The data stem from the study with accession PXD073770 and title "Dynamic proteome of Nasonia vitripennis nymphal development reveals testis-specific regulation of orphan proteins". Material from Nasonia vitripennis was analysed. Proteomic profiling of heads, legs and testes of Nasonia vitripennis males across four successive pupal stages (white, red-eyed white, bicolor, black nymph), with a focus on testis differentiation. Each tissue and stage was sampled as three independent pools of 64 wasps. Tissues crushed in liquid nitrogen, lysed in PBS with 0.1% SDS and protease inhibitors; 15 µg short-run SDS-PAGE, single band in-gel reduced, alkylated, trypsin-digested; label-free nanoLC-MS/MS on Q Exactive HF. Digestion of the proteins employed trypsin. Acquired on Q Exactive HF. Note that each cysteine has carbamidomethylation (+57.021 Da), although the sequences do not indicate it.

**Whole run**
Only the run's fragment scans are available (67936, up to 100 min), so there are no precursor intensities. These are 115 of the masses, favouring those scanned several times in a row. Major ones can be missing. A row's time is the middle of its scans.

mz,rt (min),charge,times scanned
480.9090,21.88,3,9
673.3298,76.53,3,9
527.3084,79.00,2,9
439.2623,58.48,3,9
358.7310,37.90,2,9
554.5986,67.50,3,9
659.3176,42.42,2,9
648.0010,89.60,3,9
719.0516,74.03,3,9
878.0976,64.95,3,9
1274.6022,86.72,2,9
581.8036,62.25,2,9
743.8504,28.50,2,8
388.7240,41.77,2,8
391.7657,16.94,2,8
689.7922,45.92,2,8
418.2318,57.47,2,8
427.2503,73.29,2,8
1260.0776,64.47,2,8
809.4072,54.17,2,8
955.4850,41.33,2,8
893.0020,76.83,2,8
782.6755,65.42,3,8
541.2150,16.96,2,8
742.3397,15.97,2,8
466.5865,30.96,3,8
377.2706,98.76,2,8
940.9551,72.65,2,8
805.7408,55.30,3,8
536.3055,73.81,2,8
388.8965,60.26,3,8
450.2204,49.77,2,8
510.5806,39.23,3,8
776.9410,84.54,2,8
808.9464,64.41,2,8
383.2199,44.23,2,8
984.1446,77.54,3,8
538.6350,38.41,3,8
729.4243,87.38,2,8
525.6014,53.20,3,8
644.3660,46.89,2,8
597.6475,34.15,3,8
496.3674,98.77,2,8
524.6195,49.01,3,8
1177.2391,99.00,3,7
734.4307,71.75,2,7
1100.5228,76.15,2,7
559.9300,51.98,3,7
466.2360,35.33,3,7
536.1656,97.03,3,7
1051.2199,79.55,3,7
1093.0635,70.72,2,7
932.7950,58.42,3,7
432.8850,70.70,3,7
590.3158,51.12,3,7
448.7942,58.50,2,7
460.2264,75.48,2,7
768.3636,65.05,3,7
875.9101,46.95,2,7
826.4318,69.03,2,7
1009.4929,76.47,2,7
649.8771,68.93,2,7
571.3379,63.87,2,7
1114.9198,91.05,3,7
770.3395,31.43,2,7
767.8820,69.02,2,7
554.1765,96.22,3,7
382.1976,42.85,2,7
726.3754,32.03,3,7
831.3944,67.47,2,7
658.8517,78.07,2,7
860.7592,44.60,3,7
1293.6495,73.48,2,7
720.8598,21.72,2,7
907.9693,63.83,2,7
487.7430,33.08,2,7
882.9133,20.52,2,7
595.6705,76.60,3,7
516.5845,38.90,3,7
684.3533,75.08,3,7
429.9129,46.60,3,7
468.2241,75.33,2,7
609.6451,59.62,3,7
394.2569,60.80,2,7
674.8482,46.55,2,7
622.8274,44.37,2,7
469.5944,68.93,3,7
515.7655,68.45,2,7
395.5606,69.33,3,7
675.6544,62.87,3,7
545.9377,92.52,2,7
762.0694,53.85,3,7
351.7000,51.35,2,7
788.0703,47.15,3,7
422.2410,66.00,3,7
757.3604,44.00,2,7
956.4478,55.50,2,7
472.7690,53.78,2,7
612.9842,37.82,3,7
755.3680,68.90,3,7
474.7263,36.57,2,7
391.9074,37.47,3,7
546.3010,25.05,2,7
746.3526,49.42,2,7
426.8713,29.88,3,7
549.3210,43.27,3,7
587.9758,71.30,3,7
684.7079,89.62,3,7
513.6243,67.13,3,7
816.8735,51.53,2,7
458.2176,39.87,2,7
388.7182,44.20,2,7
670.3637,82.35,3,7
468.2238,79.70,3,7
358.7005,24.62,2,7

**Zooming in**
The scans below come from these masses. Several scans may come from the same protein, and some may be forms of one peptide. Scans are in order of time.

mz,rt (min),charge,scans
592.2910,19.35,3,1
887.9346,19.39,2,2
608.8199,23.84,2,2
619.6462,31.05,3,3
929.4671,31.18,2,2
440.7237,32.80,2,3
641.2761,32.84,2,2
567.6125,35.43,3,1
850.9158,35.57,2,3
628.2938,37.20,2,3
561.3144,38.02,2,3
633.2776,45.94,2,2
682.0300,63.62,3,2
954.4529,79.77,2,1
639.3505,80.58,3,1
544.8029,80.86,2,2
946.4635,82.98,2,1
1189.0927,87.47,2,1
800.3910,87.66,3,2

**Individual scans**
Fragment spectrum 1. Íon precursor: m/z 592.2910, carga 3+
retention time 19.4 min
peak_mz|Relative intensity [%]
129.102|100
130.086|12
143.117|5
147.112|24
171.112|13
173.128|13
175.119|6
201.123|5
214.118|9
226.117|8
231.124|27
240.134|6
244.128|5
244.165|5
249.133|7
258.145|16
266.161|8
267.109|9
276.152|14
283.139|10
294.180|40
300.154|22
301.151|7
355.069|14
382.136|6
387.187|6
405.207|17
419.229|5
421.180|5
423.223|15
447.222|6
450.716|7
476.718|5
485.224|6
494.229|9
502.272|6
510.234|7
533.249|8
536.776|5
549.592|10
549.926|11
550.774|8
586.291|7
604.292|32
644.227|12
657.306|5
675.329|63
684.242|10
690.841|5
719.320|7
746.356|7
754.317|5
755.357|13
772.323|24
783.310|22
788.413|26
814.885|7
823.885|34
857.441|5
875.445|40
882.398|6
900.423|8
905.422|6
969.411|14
Best hit: KHEDFDKSLAAQEEK [almost certain, 99%]
Protein: Spectrin alpha chain (A0A7M7IPM5)
Identified fragments:
y1-H2O 129.102
y1-NH3 130.086
y1 147.112
internal-SL-CO 173.128
internal-SL 201.123
internal-DK 244.128
b2-NH3 249.133
y2-H2O 258.145
b2 266.161
internal-HE 267.109
y2 276.152
internal-HED 382.136
y3-H2O 387.187
b7++ 450.716
b8-H2O++ 485.224
b8++ 494.229
y9++ 502.272
b4 510.234
y4 533.249
y14+++ 549.592
y14+++ 13C 549.926
b9++ 550.774
b10++ 586.291
y5 604.292
b5 657.306
y6 675.329
y12++ 690.841
y13-H2O++ 746.356
b6-H2O 754.317
y13++ 755.357
b6 772.323
y7 788.413
b14++ 814.885
y14++ 823.885
y8-H2O 857.441
y8 875.445
b7-H2O 882.398
b7 900.423

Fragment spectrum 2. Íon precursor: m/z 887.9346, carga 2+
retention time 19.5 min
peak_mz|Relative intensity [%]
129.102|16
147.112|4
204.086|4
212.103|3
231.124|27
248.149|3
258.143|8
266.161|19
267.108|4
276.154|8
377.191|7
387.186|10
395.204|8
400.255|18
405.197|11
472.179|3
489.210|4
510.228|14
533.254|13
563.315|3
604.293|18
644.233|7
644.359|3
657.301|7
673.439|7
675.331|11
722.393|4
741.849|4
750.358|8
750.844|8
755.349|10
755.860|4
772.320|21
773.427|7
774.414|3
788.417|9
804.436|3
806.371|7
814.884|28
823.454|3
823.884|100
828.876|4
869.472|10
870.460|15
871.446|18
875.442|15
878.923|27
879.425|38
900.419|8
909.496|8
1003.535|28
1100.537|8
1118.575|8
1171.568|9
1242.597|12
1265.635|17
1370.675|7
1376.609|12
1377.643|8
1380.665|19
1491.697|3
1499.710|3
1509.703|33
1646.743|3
The same neutral mass as scan 1, at another charge and at about the same time. The peaks in common include that scan's y2, y4, y5, y6, y7, y8, y13++ and y14++.
Best hit: KHEDFDKSLAAQEEK [almost certain, 99%]
Protein: Spectrin alpha chain (A0A7M7IPM5)
Identified fragments:
y1-H2O 129.102
y1 147.112
b2-H2O 248.149
y2-H2O 258.143
b2 266.161
internal-HE 267.108
y2 276.154
b3-H2O 377.191
y3-H2O 387.186
b3 395.204
internal-KSLA 400.255
y3 405.197
b4 510.228
y4 533.254
y5 604.293
b5 657.301
y6 675.331
b13-NH3++ 741.849
b13++ 750.358
y13++ 755.349
b6 772.320
y7 788.417
b14-NH3++ 806.371
b14++ 814.884
y14++ 823.884
y8 875.442
p-H2O++ 878.923
p-NH3++ 879.425
b7 900.419
y9 1003.535
b9 1100.537
y10 1118.575
b10 1171.568
b11 1242.597
y11 1265.635
b12 1370.675
y12 1380.665
y13-H2O 1491.697
b13 1499.710
y13 1509.703
y14 1646.743

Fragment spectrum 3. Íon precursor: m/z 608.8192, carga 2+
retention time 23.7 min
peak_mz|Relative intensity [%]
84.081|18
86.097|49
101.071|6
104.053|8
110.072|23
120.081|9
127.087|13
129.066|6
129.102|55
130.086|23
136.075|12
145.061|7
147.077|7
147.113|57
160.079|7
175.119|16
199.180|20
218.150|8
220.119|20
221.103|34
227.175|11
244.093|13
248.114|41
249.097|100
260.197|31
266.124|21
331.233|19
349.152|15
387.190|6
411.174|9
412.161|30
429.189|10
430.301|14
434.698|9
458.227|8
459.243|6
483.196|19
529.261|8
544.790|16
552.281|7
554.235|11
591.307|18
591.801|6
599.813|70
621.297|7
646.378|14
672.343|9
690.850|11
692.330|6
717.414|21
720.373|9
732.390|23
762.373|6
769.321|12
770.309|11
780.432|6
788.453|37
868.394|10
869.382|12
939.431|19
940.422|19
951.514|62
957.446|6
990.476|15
Best hit: QHYAASEVAIK [almost certain, 99%]
Protein: Spectrin alpha chain (A0A7M7IPM5)
Identified fragments:
immonium K-NH3 84.081
immonium L/I 86.097
a1 101.071
immonium H 110.072
y1-H2O 129.102
y1-NH3 130.086
immonium Y 136.075
y1 147.113
b2-H2O 248.114
b2-NH3 249.097
y2 260.197
b2 266.124
y3 331.233
internal-ASEV 387.190
b3-H2O 411.174
b3-NH3 412.161
b3 429.189
y4 430.301
b8-H2O++ 434.698
b4-NH3 483.196
y10++ 544.790
b5-NH3 554.235
p-H2O++ 599.813
y6 646.378
y7 717.414
b7-H2O 769.321
b7-NH3 770.309
y8 788.453
b8-H2O 868.394
b8-NH3 869.382
b9-H2O 939.431
b9-NH3 940.422
y9 951.514
b9 957.446

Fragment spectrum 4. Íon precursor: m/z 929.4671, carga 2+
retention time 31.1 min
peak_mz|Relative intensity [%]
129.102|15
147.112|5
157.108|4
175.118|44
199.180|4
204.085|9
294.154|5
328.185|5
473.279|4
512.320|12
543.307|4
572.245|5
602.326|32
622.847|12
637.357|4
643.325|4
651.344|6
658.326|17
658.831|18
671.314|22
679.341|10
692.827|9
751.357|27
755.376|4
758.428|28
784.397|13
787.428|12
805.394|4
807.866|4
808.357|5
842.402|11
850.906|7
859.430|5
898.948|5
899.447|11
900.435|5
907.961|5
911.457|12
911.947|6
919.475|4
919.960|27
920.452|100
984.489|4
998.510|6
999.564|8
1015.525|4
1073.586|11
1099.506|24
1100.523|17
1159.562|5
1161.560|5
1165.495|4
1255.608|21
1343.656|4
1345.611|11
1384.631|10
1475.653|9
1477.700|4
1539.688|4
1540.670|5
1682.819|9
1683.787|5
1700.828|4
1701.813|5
Best hit: LIEGEHYAADEVAQRR picked at isotope +1 [highly likely, 85%]
Protein: Spectrin alpha chain (A0A7M7IPM5)
Identified fragments:
y1-H2O 157.108
y1 175.118
a2 199.180
a6 651.344
y11++ 658.326
y11++ 13C 658.831
b6 679.341
y13++ 751.357
y6 758.428
b7 842.402
p-H2O++ 919.960
p-NH3++ 920.452
b9 984.489
y9-NH3 998.510
y9 1015.525
b10 1099.506
y10-NH3 1161.560
b15 1682.819

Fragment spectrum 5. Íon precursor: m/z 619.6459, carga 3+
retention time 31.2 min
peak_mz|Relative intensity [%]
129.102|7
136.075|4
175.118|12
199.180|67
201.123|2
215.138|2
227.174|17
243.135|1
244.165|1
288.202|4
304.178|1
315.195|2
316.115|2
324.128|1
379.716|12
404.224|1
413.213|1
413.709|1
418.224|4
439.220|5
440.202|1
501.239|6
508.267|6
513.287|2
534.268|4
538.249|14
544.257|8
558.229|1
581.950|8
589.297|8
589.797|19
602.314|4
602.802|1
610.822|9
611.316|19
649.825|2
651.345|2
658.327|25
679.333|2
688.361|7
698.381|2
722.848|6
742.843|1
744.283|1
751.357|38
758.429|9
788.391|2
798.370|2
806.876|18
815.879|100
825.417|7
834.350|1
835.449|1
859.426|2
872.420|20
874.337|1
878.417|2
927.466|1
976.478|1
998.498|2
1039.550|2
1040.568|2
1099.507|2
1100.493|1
Best hit: LIEGEHYAADEVAQRR [almost certain, 99%]
Protein: Spectrin alpha chain (A0A7M7IPM5)
Identified fragments:
immonium Y 136.075
y1 175.118
a2 199.180
internal-IE-CO 215.138
b2 227.174
internal-IE 243.135
y5++ 315.195
internal-EGE 316.115
internal-GEH 324.128
y6++ 379.716
y13+++ 501.239
y9++ 508.267
y4-NH3 513.287
y14+++ 544.257
y15+++ 581.950
y10++ 589.797
a6 651.345
y11++ 658.327
b6 679.333
y12++ 722.848
y13-NH3++ 742.843
y13++ 751.357
y6 758.429
y14-H2O++ 806.876
y14++ 815.879
y15++ 872.420
y8-NH3 927.466
y9-NH3 998.498
b10 1099.507

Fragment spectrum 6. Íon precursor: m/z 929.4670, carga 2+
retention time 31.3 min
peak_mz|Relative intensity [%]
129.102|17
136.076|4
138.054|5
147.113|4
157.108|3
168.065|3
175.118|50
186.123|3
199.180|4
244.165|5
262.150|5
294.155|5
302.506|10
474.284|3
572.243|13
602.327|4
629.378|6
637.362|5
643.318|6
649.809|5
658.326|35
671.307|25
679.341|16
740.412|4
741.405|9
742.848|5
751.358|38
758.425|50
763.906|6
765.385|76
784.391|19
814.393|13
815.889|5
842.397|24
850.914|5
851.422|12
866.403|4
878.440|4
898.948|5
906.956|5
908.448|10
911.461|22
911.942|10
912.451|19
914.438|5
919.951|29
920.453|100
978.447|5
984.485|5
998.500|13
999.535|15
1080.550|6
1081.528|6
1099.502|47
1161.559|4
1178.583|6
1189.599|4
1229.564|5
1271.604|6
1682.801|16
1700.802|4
Best hit: LIEGEHYAADEVAQRR picked at isotope +1 [almost certain, 99%]
Protein: Spectrin alpha chain (A0A7M7IPM5)
Identified fragments:
immonium Y 136.076
y1-H2O 157.108
y1 175.118
a2 199.180
y5 629.378
y11-NH3++ 649.809
y11++ 658.326
b6 679.341
y6-H2O 740.412
y6-NH3 741.405
y13-NH3++ 742.848
y13++ 751.358
y6 758.425
y14++ 815.889
b7 842.397
p-H2O++ 919.951
p-NH3++ 920.453
b9 984.485
y9-NH3 998.500
b10 1099.502
y10-NH3 1161.559
y10 1178.583
b15 1682.801

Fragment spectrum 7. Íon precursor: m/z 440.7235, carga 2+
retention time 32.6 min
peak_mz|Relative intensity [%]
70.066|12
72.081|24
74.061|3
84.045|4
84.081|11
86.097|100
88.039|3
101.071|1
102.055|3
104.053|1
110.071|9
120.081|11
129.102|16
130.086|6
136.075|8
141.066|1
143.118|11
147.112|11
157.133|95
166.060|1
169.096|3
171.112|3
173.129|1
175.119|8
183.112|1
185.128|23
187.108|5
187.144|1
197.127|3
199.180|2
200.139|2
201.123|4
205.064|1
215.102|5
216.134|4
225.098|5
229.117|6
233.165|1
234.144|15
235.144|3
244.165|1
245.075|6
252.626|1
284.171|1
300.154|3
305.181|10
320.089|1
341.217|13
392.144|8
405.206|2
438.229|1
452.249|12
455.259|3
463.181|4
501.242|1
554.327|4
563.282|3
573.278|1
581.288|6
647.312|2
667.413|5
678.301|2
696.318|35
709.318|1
Best hit: ALDEFASK [almost certain, 99%]
Protein: Spectrin alpha chain (A0A7M7IPM5)
Identified fragments:
immonium E-H2O 84.045
immonium K-NH3 84.081
immonium L/I 86.097
immonium D 88.039
immonium E 102.055
immonium F 120.081
y1-H2O 129.102
y1-NH3 130.086
y1 147.112
a2 157.133
b2 185.128
internal-LD-CO 201.123
y2-H2O 216.134
internal-LD 229.117
y2 234.144
internal-DE 245.075
b3 300.154
y3 305.181
internal-DEF 392.144
y7++ 405.206
y4 452.249
internal-DEFA 463.181
y5-H2O 563.282
y5 581.288
y6-H2O 678.301
y6 696.318
Probable co-eluting peptide: VDIVNPPK/2 at m/z 441.26, with b2 215.102, y2 244.165, y3 341.217, y4 455.259, y5 554.327, y6 667.413

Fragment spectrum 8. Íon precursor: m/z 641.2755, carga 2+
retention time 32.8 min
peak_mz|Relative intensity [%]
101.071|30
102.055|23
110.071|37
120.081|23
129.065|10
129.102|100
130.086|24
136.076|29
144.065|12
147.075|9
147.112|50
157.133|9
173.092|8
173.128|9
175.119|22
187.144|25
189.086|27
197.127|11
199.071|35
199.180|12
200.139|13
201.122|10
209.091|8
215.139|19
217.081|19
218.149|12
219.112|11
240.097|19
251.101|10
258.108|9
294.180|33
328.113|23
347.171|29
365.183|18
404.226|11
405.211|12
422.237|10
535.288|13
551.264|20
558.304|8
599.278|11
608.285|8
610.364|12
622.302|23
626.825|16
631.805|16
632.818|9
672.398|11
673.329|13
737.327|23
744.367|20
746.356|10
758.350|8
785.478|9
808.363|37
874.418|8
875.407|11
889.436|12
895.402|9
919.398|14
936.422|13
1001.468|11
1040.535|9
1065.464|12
Best hit: DTEQADAWM[Oxidation]AK [almost certain, 99%]
Protein: Spectrin alpha chain (A0A7M7IPM5)
Identified fragments:
immonium Q 101.071
immonium E 102.055
y1-H2O 129.102
y1-NH3 130.086
y1 147.112
a2 189.086
b2-H2O 199.071
y2-H2O 200.139
y2-NH3 201.122
b2 217.081
y2 218.149
internal-ADA 258.108
b3-H2O 328.113
y3-H2O 347.171
y3 365.183
y4 551.264
y5-CH4SO 558.304
y5 622.302
y6-CH4SO 673.329
y6 737.327
y7-CH4SO 744.367
y7 808.363
y8-NH3 919.398
y8 936.422
y9-CH4SO 1001.468
y9 1065.464

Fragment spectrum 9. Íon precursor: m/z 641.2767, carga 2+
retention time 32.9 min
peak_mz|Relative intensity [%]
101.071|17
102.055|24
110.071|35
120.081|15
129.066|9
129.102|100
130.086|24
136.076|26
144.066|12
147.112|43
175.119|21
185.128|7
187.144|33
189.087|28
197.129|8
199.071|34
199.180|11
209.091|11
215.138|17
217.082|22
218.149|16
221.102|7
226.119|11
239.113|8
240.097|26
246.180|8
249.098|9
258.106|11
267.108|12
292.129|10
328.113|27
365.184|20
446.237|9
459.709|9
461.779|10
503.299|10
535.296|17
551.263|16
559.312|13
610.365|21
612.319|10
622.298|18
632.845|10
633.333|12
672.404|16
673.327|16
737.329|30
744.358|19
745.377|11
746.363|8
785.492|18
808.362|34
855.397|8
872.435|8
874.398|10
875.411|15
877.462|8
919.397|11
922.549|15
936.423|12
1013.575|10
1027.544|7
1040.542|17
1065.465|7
The same precursor as scan 8 and at about the same time. Recurring here: scan 8's y2, y3, y4, y5, y6, y7, y8 and y9.
Best hit: DTEQADAWM[Oxidation]AK [almost certain, 99%]
Protein: Spectrin alpha chain (A0A7M7IPM5)
Identified fragments:
immonium Q 101.071
immonium E 102.055
y1-H2O 129.102
y1-NH3 130.086
y1 147.112
a2 189.087
b2-H2O 199.071
b2 217.082
y2 218.149
internal-ADA 258.106
b3-H2O 328.113
y3 365.184
y8-H2O++ 459.709
y4 551.263
y5 622.298
y6-CH4SO 673.327
y6 737.329
y7 808.362
y8-NH3 919.397
y8 936.423
y9 1065.465

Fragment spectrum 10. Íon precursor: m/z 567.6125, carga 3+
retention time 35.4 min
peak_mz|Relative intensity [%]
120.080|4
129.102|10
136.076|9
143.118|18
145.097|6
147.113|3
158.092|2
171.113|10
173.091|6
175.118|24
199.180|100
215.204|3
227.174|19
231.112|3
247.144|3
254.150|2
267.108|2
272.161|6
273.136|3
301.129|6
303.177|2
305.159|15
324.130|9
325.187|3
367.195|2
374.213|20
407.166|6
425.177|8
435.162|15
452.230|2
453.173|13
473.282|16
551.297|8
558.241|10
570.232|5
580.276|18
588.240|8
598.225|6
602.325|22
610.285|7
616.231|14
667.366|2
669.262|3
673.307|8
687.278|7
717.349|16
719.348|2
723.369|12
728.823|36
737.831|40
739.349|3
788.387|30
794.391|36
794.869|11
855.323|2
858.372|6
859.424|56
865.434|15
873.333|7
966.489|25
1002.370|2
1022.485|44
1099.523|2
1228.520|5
Compared with scan 5, the neutral mass is about 156.10 Da lighter. Recurring here: scan 5's b2 and y1. Shifted by that mass, divided by the ion's charge: that scan's y6 to 602.325 (y5 here), y11++ to 580.276 (y10++ here), y13++ to 673.307 (y12++ here), y14++ to 737.831 (y13++ here).
Best hit: LIEGEHYAADEVAQR [almost certain, 99%]
Protein: Spectrin alpha chain (A0A7M7IPM5)
Identified fragments:
immonium Y 136.076
internal-VA-CO 143.118
y1-NH3 158.092
internal-VA 171.113
y1 175.118
a2 199.180
b2 227.174
internal-EH 267.108
internal-HY-CO 273.136
internal-HY 301.129
y2 303.177
internal-GEH 324.130
y3 374.213
internal-EGEH 453.173
y4 473.282
y10++ 580.276
y5 602.325
y12++ 673.307
y6 717.349
y13-H2O++ 728.823
y13++ 737.831
y7 788.387
y8 859.424
y9 1022.485

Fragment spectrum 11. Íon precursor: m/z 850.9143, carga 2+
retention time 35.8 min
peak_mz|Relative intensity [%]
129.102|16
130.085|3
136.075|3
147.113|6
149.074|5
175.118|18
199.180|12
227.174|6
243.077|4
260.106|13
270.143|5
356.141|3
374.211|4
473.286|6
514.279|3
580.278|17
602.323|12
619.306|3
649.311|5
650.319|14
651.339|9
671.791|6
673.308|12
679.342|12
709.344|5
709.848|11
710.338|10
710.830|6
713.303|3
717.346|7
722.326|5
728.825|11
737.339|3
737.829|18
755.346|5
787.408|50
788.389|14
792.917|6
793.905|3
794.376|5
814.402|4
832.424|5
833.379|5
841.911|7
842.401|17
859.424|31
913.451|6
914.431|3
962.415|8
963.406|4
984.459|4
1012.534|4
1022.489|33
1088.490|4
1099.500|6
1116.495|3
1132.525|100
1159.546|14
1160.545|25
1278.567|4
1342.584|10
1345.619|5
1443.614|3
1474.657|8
The same neutral mass as scan 10, in a different charge state and at about the same time. Shared peaks include scan 10's y5, y6, y7, y8, y9, y10++, y12++ and y13++.
Best hit: LIEGEHYAADEVAQR [almost certain, 99%]
Protein: Spectrin alpha chain (A0A7M7IPM5)
Identified fragments:
immonium Y 136.075
y1 175.118
a2 199.180
b2 227.174
y3 374.211
y4 473.286
y10++ 580.278
y5 602.323
y12++ 673.308
b6 679.342
y6 717.346
y13-H2O++ 728.825
y13++ 737.829
b14-NH3++ 755.346
y7 788.389
y14++ 794.376
a7 814.402
p-H2O++ 841.911
b7 842.401
y8 859.424
b8 913.451
y9 1022.489
b10 1099.500
y10 1159.546
y12 1345.619
y13 1474.657

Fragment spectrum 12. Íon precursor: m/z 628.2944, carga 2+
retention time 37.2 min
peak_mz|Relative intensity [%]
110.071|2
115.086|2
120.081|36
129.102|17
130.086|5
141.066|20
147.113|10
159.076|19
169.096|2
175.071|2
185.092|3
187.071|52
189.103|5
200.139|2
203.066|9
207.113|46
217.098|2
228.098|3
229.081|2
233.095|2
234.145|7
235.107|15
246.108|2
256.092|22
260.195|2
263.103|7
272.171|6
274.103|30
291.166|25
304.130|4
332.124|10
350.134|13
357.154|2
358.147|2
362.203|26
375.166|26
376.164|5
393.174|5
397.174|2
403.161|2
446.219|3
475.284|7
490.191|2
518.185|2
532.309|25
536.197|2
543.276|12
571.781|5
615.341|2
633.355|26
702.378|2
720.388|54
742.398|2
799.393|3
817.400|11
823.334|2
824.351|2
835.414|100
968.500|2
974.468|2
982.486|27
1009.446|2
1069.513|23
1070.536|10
Best hit: ADSFDSTGLAGSK [almost certain, 99%]
Protein: Spectrin alpha chain (A0A7M7IPM5)
Identified fragments:
immonium F 120.081
y1-H2O 129.102
y1-NH3 130.086
y1 147.113
a2 159.076
internal-DS-CO 175.071
b2 187.071
internal-DS 203.066
internal-SF-CO 207.113
internal-SF-H2O 217.098
y2 234.145
internal-SF 235.107
a3 246.108
b3-H2O 256.092
internal-FD 263.103
b3 274.103
y3 291.166
internal-DSF-H2O 332.124
internal-DSF 350.134
y4 362.203
b4-H2O 403.161
y5 475.284
b5-H2O 518.185
y6 532.309
b5 536.197
y7-H2O 615.341
y7 633.355
y8-H2O 702.378
y8 720.388
y9-H2O 817.400
y9 835.414
y10 982.486
y11 1069.513

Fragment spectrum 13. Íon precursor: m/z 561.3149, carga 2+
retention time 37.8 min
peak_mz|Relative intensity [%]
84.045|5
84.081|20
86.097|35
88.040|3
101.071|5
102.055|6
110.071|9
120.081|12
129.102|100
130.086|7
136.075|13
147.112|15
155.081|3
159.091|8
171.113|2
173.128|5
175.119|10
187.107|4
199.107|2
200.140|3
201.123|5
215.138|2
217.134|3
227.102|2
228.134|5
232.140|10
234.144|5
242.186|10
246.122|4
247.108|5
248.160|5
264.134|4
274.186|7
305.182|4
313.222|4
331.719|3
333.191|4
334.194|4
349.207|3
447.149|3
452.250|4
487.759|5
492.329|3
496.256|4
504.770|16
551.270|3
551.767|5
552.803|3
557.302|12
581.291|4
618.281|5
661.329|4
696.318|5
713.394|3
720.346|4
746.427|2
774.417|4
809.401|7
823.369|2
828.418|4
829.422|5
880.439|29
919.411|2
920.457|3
Relative to scan 7, this peptide measures about 241.18 Da heavier. The peaks in common include that scan's y1, y2, y3, y4, y5 and y6.
Best hit: IKALDEFASK [almost certain, 99%]
Protein: Spectrin alpha chain (A0A7M7IPM5)
Identified fragments:
immonium E-H2O 84.045
immonium K-NH3 84.081
immonium L/I 86.097
immonium D 88.040
immonium E 102.055
immonium F 120.081
y1-H2O 129.102
y1-NH3 130.086
y1 147.112
y2 234.144
b2 242.186
y3 305.182
b3 313.222
y4 452.250
y9-NH3++ 496.256
y9++ 504.770
p-NH3++ 552.803
y5 581.291
y6 696.318
y7 809.401
y8 880.439

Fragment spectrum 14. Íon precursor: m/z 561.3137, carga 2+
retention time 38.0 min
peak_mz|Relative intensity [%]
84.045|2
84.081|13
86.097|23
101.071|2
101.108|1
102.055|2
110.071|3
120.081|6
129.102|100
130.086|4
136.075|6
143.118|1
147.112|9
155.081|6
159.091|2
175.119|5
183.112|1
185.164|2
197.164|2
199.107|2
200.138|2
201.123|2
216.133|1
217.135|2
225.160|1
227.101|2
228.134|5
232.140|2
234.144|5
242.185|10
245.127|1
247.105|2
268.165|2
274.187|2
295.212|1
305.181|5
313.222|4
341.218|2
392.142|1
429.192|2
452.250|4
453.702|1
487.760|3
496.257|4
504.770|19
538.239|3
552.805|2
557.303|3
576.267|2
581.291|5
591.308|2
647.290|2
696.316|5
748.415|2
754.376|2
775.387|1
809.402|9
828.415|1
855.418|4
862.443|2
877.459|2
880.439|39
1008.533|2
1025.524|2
Same precursor as scan 13 and at about the same time. Shared peaks include that scan's y2, y3, y4, y5, y6, y7, y8 and y9++.
Best hit: IKALDEFASK [almost certain, 99%]
Protein: Spectrin alpha chain (A0A7M7IPM5)
Identified fragments:
immonium E-H2O 84.045
immonium K-NH3 84.081
immonium L/I 86.097
immonium K 101.108
immonium E 102.055
immonium F 120.081
y1-H2O 129.102
y1-NH3 130.086
y1 147.112
internal-KA 200.138
y2-H2O 216.133
b2-NH3 225.160
y2 234.144
b2 242.185
b3-H2O 295.212
y3 305.181
b3 313.222
internal-DEF 392.142
y4 452.250
y9-NH3++ 496.257
y9++ 504.770
y5 581.291
y6 696.316
y7 809.402
y8 880.439
y9 1008.533

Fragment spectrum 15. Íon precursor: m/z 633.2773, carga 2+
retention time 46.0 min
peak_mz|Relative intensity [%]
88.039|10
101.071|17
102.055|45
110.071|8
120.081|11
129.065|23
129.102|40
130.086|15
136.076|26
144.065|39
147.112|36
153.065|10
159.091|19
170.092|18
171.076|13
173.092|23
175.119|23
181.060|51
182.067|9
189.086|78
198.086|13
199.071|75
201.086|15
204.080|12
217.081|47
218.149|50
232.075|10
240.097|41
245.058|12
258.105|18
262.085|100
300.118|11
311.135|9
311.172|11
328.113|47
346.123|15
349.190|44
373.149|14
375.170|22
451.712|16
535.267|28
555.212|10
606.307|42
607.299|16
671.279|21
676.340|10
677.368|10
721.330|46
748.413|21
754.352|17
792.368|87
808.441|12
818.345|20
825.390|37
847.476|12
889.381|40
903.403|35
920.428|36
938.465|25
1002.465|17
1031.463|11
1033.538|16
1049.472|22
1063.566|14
Compared with scan 8, this peptide measures about 16.00 Da lighter. Recurring here: scan 8's b2, y1 and y2. Moved by the same mass: that scan's y3 to 349.190, y4 to 535.267, y5 to 606.307, y6 to 721.330, y7 to 792.368.
Best hit: DTEQADAWMAK [almost certain, 99%]
Protein: Spectrin alpha chain (A0A7M7IPM5)
Identified fragments:
a1 88.039
immonium Q 101.071
immonium E 102.055
y1-H2O 129.102
y1-NH3 130.086
y1 147.112
immonium W 159.091
a2 189.086
b2-H2O 199.071
b2 217.081
y2 218.149
b3-H2O 328.113
b3 346.123
y3 349.190
internal-DAW 373.149
y8-H2O++ 451.712
y4 535.267
y5 606.307
y6 721.330
y7 792.368
y8-NH3 903.403
y8 920.428
y9-H2O 1031.463
y9 1049.472

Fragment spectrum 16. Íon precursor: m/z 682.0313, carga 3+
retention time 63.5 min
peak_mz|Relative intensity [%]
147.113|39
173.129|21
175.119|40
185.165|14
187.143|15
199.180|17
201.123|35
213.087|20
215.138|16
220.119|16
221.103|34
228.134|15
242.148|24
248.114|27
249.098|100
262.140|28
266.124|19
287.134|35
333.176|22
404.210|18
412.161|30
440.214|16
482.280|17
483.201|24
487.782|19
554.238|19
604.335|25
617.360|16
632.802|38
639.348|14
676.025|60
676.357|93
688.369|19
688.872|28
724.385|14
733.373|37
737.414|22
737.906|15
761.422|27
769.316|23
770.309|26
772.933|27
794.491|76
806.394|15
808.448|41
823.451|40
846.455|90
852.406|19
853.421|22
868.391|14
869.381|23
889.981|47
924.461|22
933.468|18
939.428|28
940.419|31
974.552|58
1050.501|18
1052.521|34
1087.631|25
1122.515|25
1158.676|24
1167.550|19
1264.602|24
Compared with scan 3, the neutral mass is about 827.45 Da heavier. Recurring here: scan 3's b2 and y1. Moved by the same mass: that scan's y2 to 1087.631 (y10 here), y3 to 1158.676 (y11 here).
Best hit: QHYAASEVAIKLESLAADK [almost certain, 99%]
Protein: Spectrin alpha chain (A0A7M7IPM5)
Identified fragments:
y1 147.113
internal-SL-CO 173.129
internal-SL 201.123
b2-H2O 248.114
b2-NH3 249.098
y2 262.140
b2 266.124
y3 333.176
y4 404.210
b3-NH3 412.161
b4-NH3 483.201
y9++ 487.782
b5-NH3 554.238
y6 604.335
p-H2O+++ 676.025
p-NH3+++ 676.357
y7 733.373
y14++ 737.414
b7-H2O 769.316
b7-NH3 770.309
y15++ 772.933
y16++ 808.448
y8 846.455
b8-H2O 868.391
b8-NH3 869.381
y17++ 889.981
b9-H2O 939.428
b9-NH3 940.419
y9 974.552
b10-H2O 1052.521
y10 1087.631
y11 1158.676

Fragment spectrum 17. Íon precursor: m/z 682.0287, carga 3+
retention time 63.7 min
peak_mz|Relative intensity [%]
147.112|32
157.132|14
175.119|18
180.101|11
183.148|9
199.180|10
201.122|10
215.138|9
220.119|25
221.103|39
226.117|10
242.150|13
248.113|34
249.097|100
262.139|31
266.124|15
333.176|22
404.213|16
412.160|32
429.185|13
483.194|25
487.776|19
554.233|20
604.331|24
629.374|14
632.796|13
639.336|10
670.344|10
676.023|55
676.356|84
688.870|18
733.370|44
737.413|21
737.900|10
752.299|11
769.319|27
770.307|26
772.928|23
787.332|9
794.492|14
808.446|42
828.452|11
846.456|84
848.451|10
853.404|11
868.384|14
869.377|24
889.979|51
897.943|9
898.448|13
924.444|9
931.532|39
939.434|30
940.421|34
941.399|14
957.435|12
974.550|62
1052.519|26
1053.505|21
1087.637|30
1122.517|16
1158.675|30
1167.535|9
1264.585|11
Same precursor as scan 16 and at about the same time. Recurring here: scan 16's y9, y9++, y10, y11, y14++, y15++, y16++ and y17++.
Best hit: QHYAASEVAIKLESLAADK [almost certain, 99%]
Protein: Spectrin alpha chain (A0A7M7IPM5)
Identified fragments:
y1 147.112
internal-SL 201.122
b2-H2O 248.113
b2-NH3 249.097
y2 262.139
b2 266.124
y3 333.176
y4 404.213
b3-NH3 412.160
b3 429.185
b4-NH3 483.194
y9++ 487.776
b5-NH3 554.233
y6 604.331
y12++ 629.374
p-H2O+++ 676.023
p-NH3+++ 676.356
y7 733.370
y14++ 737.413
b7-H2O 769.319
b7-NH3 770.307
y15++ 772.928
b7 787.332
y16++ 808.446
y8-H2O 828.452
y8 846.456
b8-NH3 869.377
y17++ 889.979
b9-H2O 939.434
b9-NH3 940.421
b9 957.435
y9 974.550
b10-H2O 1052.519
b10-NH3 1053.505
y10 1087.637
y11 1158.675

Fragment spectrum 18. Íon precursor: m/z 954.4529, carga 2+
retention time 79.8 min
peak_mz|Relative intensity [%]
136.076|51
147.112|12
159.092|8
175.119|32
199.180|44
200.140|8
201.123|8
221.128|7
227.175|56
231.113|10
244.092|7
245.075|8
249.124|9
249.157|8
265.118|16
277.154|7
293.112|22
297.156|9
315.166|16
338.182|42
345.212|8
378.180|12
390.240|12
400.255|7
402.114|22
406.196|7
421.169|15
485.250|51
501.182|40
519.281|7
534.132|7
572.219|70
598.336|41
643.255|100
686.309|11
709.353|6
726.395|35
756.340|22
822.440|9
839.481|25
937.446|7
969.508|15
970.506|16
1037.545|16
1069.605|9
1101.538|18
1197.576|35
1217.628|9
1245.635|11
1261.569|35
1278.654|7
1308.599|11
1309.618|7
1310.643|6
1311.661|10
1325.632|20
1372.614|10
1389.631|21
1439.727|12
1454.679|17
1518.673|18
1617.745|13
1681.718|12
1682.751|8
Best hit: ILYEQCM[Oxidation]DLQLFYR [almost certain, 99%]
Protein: Spectrin alpha chain (A0A7M7IPM5)
Identified fragments:
immonium Y 136.076
y1 175.119
a2 199.180
b2 227.175
internal-YE-CO 265.118
internal-LY 277.154
internal-YE 293.112
y2 338.182
b3 390.240
internal-LYE 406.196
internal-YEQ 421.169
y3 485.250
b4 519.281
y4 598.336
y10-H2O++ 686.309
y5 726.395
y6 839.481
y8-CH4SO 1037.545
y8 1101.538
y9-CH4SO 1197.576
y9 1261.569
y10-CH4SO 1325.632
y10-NH3 1372.614
y10 1389.631
y11-CH4SO 1454.679
y11 1518.673
y12-CH4SO 1617.745

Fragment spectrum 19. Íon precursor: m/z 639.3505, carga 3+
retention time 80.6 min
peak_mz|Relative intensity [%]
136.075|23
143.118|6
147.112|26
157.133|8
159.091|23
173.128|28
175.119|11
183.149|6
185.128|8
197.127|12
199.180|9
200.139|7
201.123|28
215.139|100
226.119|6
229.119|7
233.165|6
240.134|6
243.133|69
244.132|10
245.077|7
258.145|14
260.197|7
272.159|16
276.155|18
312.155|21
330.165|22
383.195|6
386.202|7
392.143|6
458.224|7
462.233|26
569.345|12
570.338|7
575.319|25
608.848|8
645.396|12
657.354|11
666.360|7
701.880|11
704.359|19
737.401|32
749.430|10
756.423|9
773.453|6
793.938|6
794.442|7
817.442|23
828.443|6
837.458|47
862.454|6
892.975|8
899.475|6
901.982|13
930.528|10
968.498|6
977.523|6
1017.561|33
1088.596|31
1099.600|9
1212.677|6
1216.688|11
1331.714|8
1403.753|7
Best hit: LESLAADKASLLELWEK [almost certain, 99%]
Protein: Spectrin alpha chain (A0A7M7IPM5)
Identified fragments:
y1 147.112
internal-LA-CO 157.133
immonium W 159.091
internal-SL-CO 173.128
internal-LA 185.128
internal-KA 200.139
internal-SL 201.123
a2 215.139
b2 243.133
y2-H2O 258.145
internal-SLA 272.159
y2 276.155
b3-H2O 312.155
b3 330.165
internal-AADK 386.202
y3 462.233
y4 575.319
y10++ 608.848
y11-H2O++ 657.354
y11++ 666.360
y12++ 701.880
y5 704.359
y13++ 737.401
y14++ 793.938
y14++ 13C 794.442
y6 817.442
b8 828.443
y15++ 837.458
y16-H2O++ 892.975
b9 899.475
y16++ 901.982
y7 930.528
b10-H2O 968.498
y8 1017.561
y9 1088.596
b11 1099.600
b12 1212.677
y10 1216.688
y11 1331.714

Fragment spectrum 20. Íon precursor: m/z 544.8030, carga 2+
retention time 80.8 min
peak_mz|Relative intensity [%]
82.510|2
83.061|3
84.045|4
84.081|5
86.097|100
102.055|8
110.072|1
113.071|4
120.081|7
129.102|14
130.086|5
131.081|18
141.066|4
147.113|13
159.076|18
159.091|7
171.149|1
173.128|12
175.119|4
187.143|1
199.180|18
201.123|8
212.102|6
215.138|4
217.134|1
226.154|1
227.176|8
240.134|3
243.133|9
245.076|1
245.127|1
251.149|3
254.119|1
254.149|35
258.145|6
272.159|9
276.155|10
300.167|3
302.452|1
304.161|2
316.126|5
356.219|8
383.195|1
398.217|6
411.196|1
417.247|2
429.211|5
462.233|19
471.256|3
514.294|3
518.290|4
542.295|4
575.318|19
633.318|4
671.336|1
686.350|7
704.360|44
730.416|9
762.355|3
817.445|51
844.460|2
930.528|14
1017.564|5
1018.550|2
Compared with scan 19, the neutral mass is about 827.44 Da lighter. Shared peaks include scan 19's y1, y2, y3, y4, y5, y6, y7 and y8. Shifted by that mass: that scan's b11 to 272.159 (b3 here).
Best hit: ASLLELWEK [almost certain, 99%]
Protein: Spectrin alpha chain (A0A7M7IPM5)
Identified fragments:
immonium E-H2O 84.045
immonium K-NH3 84.081
immonium L/I 86.097
immonium E 102.055
y1-H2O 129.102
y1-NH3 130.086
a2 131.081
b2-H2O 141.066
y1 147.113
b2 159.076
immonium W 159.091
internal-SL-CO 173.128
internal-LL-CO 199.180
internal-SL 201.123
internal-LE-CO 215.138
internal-LL 227.176
internal-LE 243.133
b3-H2O 254.149
y2-H2O 258.145
b3 272.159
y2 276.155
internal-WE 316.126
internal-LLE 356.219
internal-ELW 429.211
y3 462.233
internal-LELW 542.295
y4 575.318
y5-H2O 686.350
y5 704.360
y6 817.445
y7 930.528
y8 1017.564

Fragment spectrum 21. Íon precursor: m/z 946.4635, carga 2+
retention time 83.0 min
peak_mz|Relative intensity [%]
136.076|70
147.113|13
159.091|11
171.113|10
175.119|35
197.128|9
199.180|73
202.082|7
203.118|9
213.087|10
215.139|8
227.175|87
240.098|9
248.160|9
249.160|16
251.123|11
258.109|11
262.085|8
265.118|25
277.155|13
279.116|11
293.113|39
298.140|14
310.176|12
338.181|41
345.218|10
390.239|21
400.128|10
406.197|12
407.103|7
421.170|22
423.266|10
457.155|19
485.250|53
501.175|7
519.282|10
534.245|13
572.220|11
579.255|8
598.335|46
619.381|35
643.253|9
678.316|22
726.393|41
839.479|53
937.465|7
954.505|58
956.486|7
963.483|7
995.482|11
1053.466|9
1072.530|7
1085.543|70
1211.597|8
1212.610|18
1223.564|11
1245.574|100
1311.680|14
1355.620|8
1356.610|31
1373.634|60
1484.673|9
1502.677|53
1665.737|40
Relative to scan 18, the neutral mass is about 15.98 Da lighter. Shared peaks include that scan's b3, b4, y1, y2, y3, y4, y5 and y6. Shifted by that mass: that scan's y8 to 1085.543, y9 to 1245.574, y10 to 1373.634, y11 to 1502.677.
Best hit: ILYEQCMDLQLFYR [highly likely, 90%]
Protein: Spectrin alpha chain (A0A7M7IPM5)
Identified fragments:
immonium Y 136.076
y1 175.119
a2 199.180
b2 227.175
internal-EQ-H2O 240.098
internal-LY-CO 249.160
internal-EQ 258.109
internal-YE-CO 265.118
internal-LY 277.155
internal-YE 293.113
y2 338.181
b3 390.239
internal-LYE 406.197
internal-CMD 407.103
internal-YEQ 421.170
y3 485.250
b4 519.282
y4 598.335
y10-H2O++ 678.316
y5 726.393
y6 839.479
y7 954.505
y8 1085.543
y9 1245.574
y10-H2O 1355.620
y10-NH3 1356.610
y10 1373.634
y11-H2O 1484.673
y11 1502.677
y12 1665.737

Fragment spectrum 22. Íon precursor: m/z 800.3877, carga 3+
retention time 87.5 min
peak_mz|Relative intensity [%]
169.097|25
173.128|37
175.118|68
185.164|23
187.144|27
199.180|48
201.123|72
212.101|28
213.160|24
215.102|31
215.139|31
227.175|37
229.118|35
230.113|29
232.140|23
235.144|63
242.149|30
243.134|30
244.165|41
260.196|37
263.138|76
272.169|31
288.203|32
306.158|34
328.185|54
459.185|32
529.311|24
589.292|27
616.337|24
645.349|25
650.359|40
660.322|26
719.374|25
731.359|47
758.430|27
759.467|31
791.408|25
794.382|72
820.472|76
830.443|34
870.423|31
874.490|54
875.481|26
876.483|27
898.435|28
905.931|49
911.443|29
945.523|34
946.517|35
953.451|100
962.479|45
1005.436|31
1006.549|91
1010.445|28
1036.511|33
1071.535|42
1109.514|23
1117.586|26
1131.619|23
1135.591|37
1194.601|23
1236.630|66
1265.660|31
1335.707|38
Best hit: QEAFLANEDLGDSLDSVEALIK with a sodium ion in place of a proton (+21.982 Da) (unlocalised) [about even, 40%]
Protein: Spectrin alpha chain (A0A7M7IPM5), if the peptide is right
Identified fragments:
y3++ 187.144
a2 230.113
y2 260.196
b4-NH3 459.185
b5 589.292
y7 759.467
p-H2O+++ 794.382
y16++ 870.423
y8 874.490
y17++ 905.931
y18++ 962.479
y20++ 1071.535
y11-NH3 1194.601

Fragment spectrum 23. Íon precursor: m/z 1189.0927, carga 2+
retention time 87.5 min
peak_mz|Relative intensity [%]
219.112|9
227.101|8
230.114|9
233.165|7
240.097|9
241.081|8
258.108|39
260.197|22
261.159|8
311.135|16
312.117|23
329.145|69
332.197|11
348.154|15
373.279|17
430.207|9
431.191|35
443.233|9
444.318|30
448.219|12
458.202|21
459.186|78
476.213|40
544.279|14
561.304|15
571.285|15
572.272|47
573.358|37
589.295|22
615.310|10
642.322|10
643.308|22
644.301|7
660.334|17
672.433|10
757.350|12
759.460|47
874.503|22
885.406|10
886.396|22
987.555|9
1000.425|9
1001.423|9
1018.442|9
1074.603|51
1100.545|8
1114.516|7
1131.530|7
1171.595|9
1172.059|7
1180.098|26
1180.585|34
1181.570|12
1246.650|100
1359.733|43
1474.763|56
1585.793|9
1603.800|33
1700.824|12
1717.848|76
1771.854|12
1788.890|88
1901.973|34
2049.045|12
Best hit: QEAFLANEDLGDSLDSVEALIK [almost certain, 99%]
Protein: Spectrin alpha chain (A0A7M7IPM5)
Identified fragments:
internal-AF 219.112
a2 230.114
internal-FL-CO 233.165
b2-H2O 240.097
b2-NH3 241.081
b2 258.108
y2 260.197
internal-FL 261.159
b3-H2O 311.135
b3-NH3 312.117
b3 329.145
internal-AFL 332.197
internal-EAF 348.154
y3 373.279
y4 444.318
a4 448.219
b4-H2O 458.202
b4-NH3 459.186
b4 476.213
a5 561.304
b5-H2O 571.285
b5-NH3 572.272
y5 573.358
b5 589.295
y12-NH3++ 615.310
b6-H2O 642.322
b6-NH3 643.308
b6 660.334
y6 672.433
b7-NH3 757.350
y7 759.460
b8-H2O 885.406
b8-NH3 886.396
b9-NH3 1001.423
b9 1018.442
y10 1074.603
b10 1131.530
p-NH3++ 1180.585
y12 1246.650
y13 1359.733
y14 1474.763
y15-H2O 1585.793
y15 1603.800
y16-NH3 1700.824
y16 1717.848
y17-NH3 1771.854
y17 1788.890
y18 1901.973
y19 2049.045

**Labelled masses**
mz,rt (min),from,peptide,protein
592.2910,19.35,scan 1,KHEDFDKSLAAQEEK,Spectrin alpha chain (A0A7M7IPM5)
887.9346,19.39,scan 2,KHEDFDKSLAAQEEK,Spectrin alpha chain (A0A7M7IPM5)
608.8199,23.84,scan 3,QHYAASEVAIK,Spectrin alpha chain (A0A7M7IPM5)
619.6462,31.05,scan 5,LIEGEHYAADEVAQRR,Spectrin alpha chain (A0A7M7IPM5)
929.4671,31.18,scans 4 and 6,LIEGEHYAADEVAQRR picked at isotope +1,Spectrin alpha chain (A0A7M7IPM5)
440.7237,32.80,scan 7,ALDEFASK,Spectrin alpha chain (A0A7M7IPM5)
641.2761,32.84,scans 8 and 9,DTEQADAWM[Oxidation]AK,Spectrin alpha chain (A0A7M7IPM5)
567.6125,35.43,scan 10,LIEGEHYAADEVAQR,Spectrin alpha chain (A0A7M7IPM5)
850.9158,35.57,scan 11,LIEGEHYAADEVAQR,Spectrin alpha chain (A0A7M7IPM5)
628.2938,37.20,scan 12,ADSFDSTGLAGSK,Spectrin alpha chain (A0A7M7IPM5)
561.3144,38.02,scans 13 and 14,IKALDEFASK,Spectrin alpha chain (A0A7M7IPM5)
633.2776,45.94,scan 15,DTEQADAWMAK,Spectrin alpha chain (A0A7M7IPM5)
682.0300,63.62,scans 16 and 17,QHYAASEVAIKLESLAADK,Spectrin alpha chain (A0A7M7IPM5)
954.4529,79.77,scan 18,ILYEQCM[Oxidation]DLQLFYR,Spectrin alpha chain (A0A7M7IPM5)
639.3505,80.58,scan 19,LESLAADKASLLELWEK,Spectrin alpha chain (A0A7M7IPM5)
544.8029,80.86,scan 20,ASLLELWEK,Spectrin alpha chain (A0A7M7IPM5)
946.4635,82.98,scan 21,ILYEQCMDLQLFYR,Spectrin alpha chain (A0A7M7IPM5)
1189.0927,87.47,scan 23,QEAFLANEDLGDSLDSVEALIK,Spectrin alpha chain (A0A7M7IPM5)
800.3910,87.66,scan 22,QEAFLANEDLGDSLDSVEALIK + a sodium ion in place of a proton (+21.982 Da) (site open) (only a guess),"Spectrin alpha chain (A0A7M7IPM5), if the peptide is right"

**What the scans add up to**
- Scans 1, 2, 3, 4, 5, 6, 7, 8, 9, 10, 11, 12, 13, 14, 15, 16, 17, 18, 19, 20, 21 and 23: 13 peptides of Spectrin alpha chain (A0A7M7IPM5). These scans cover residues 419-431, 436-463 and 466-553 of its 2436 residues. Scan 22 may belong here too.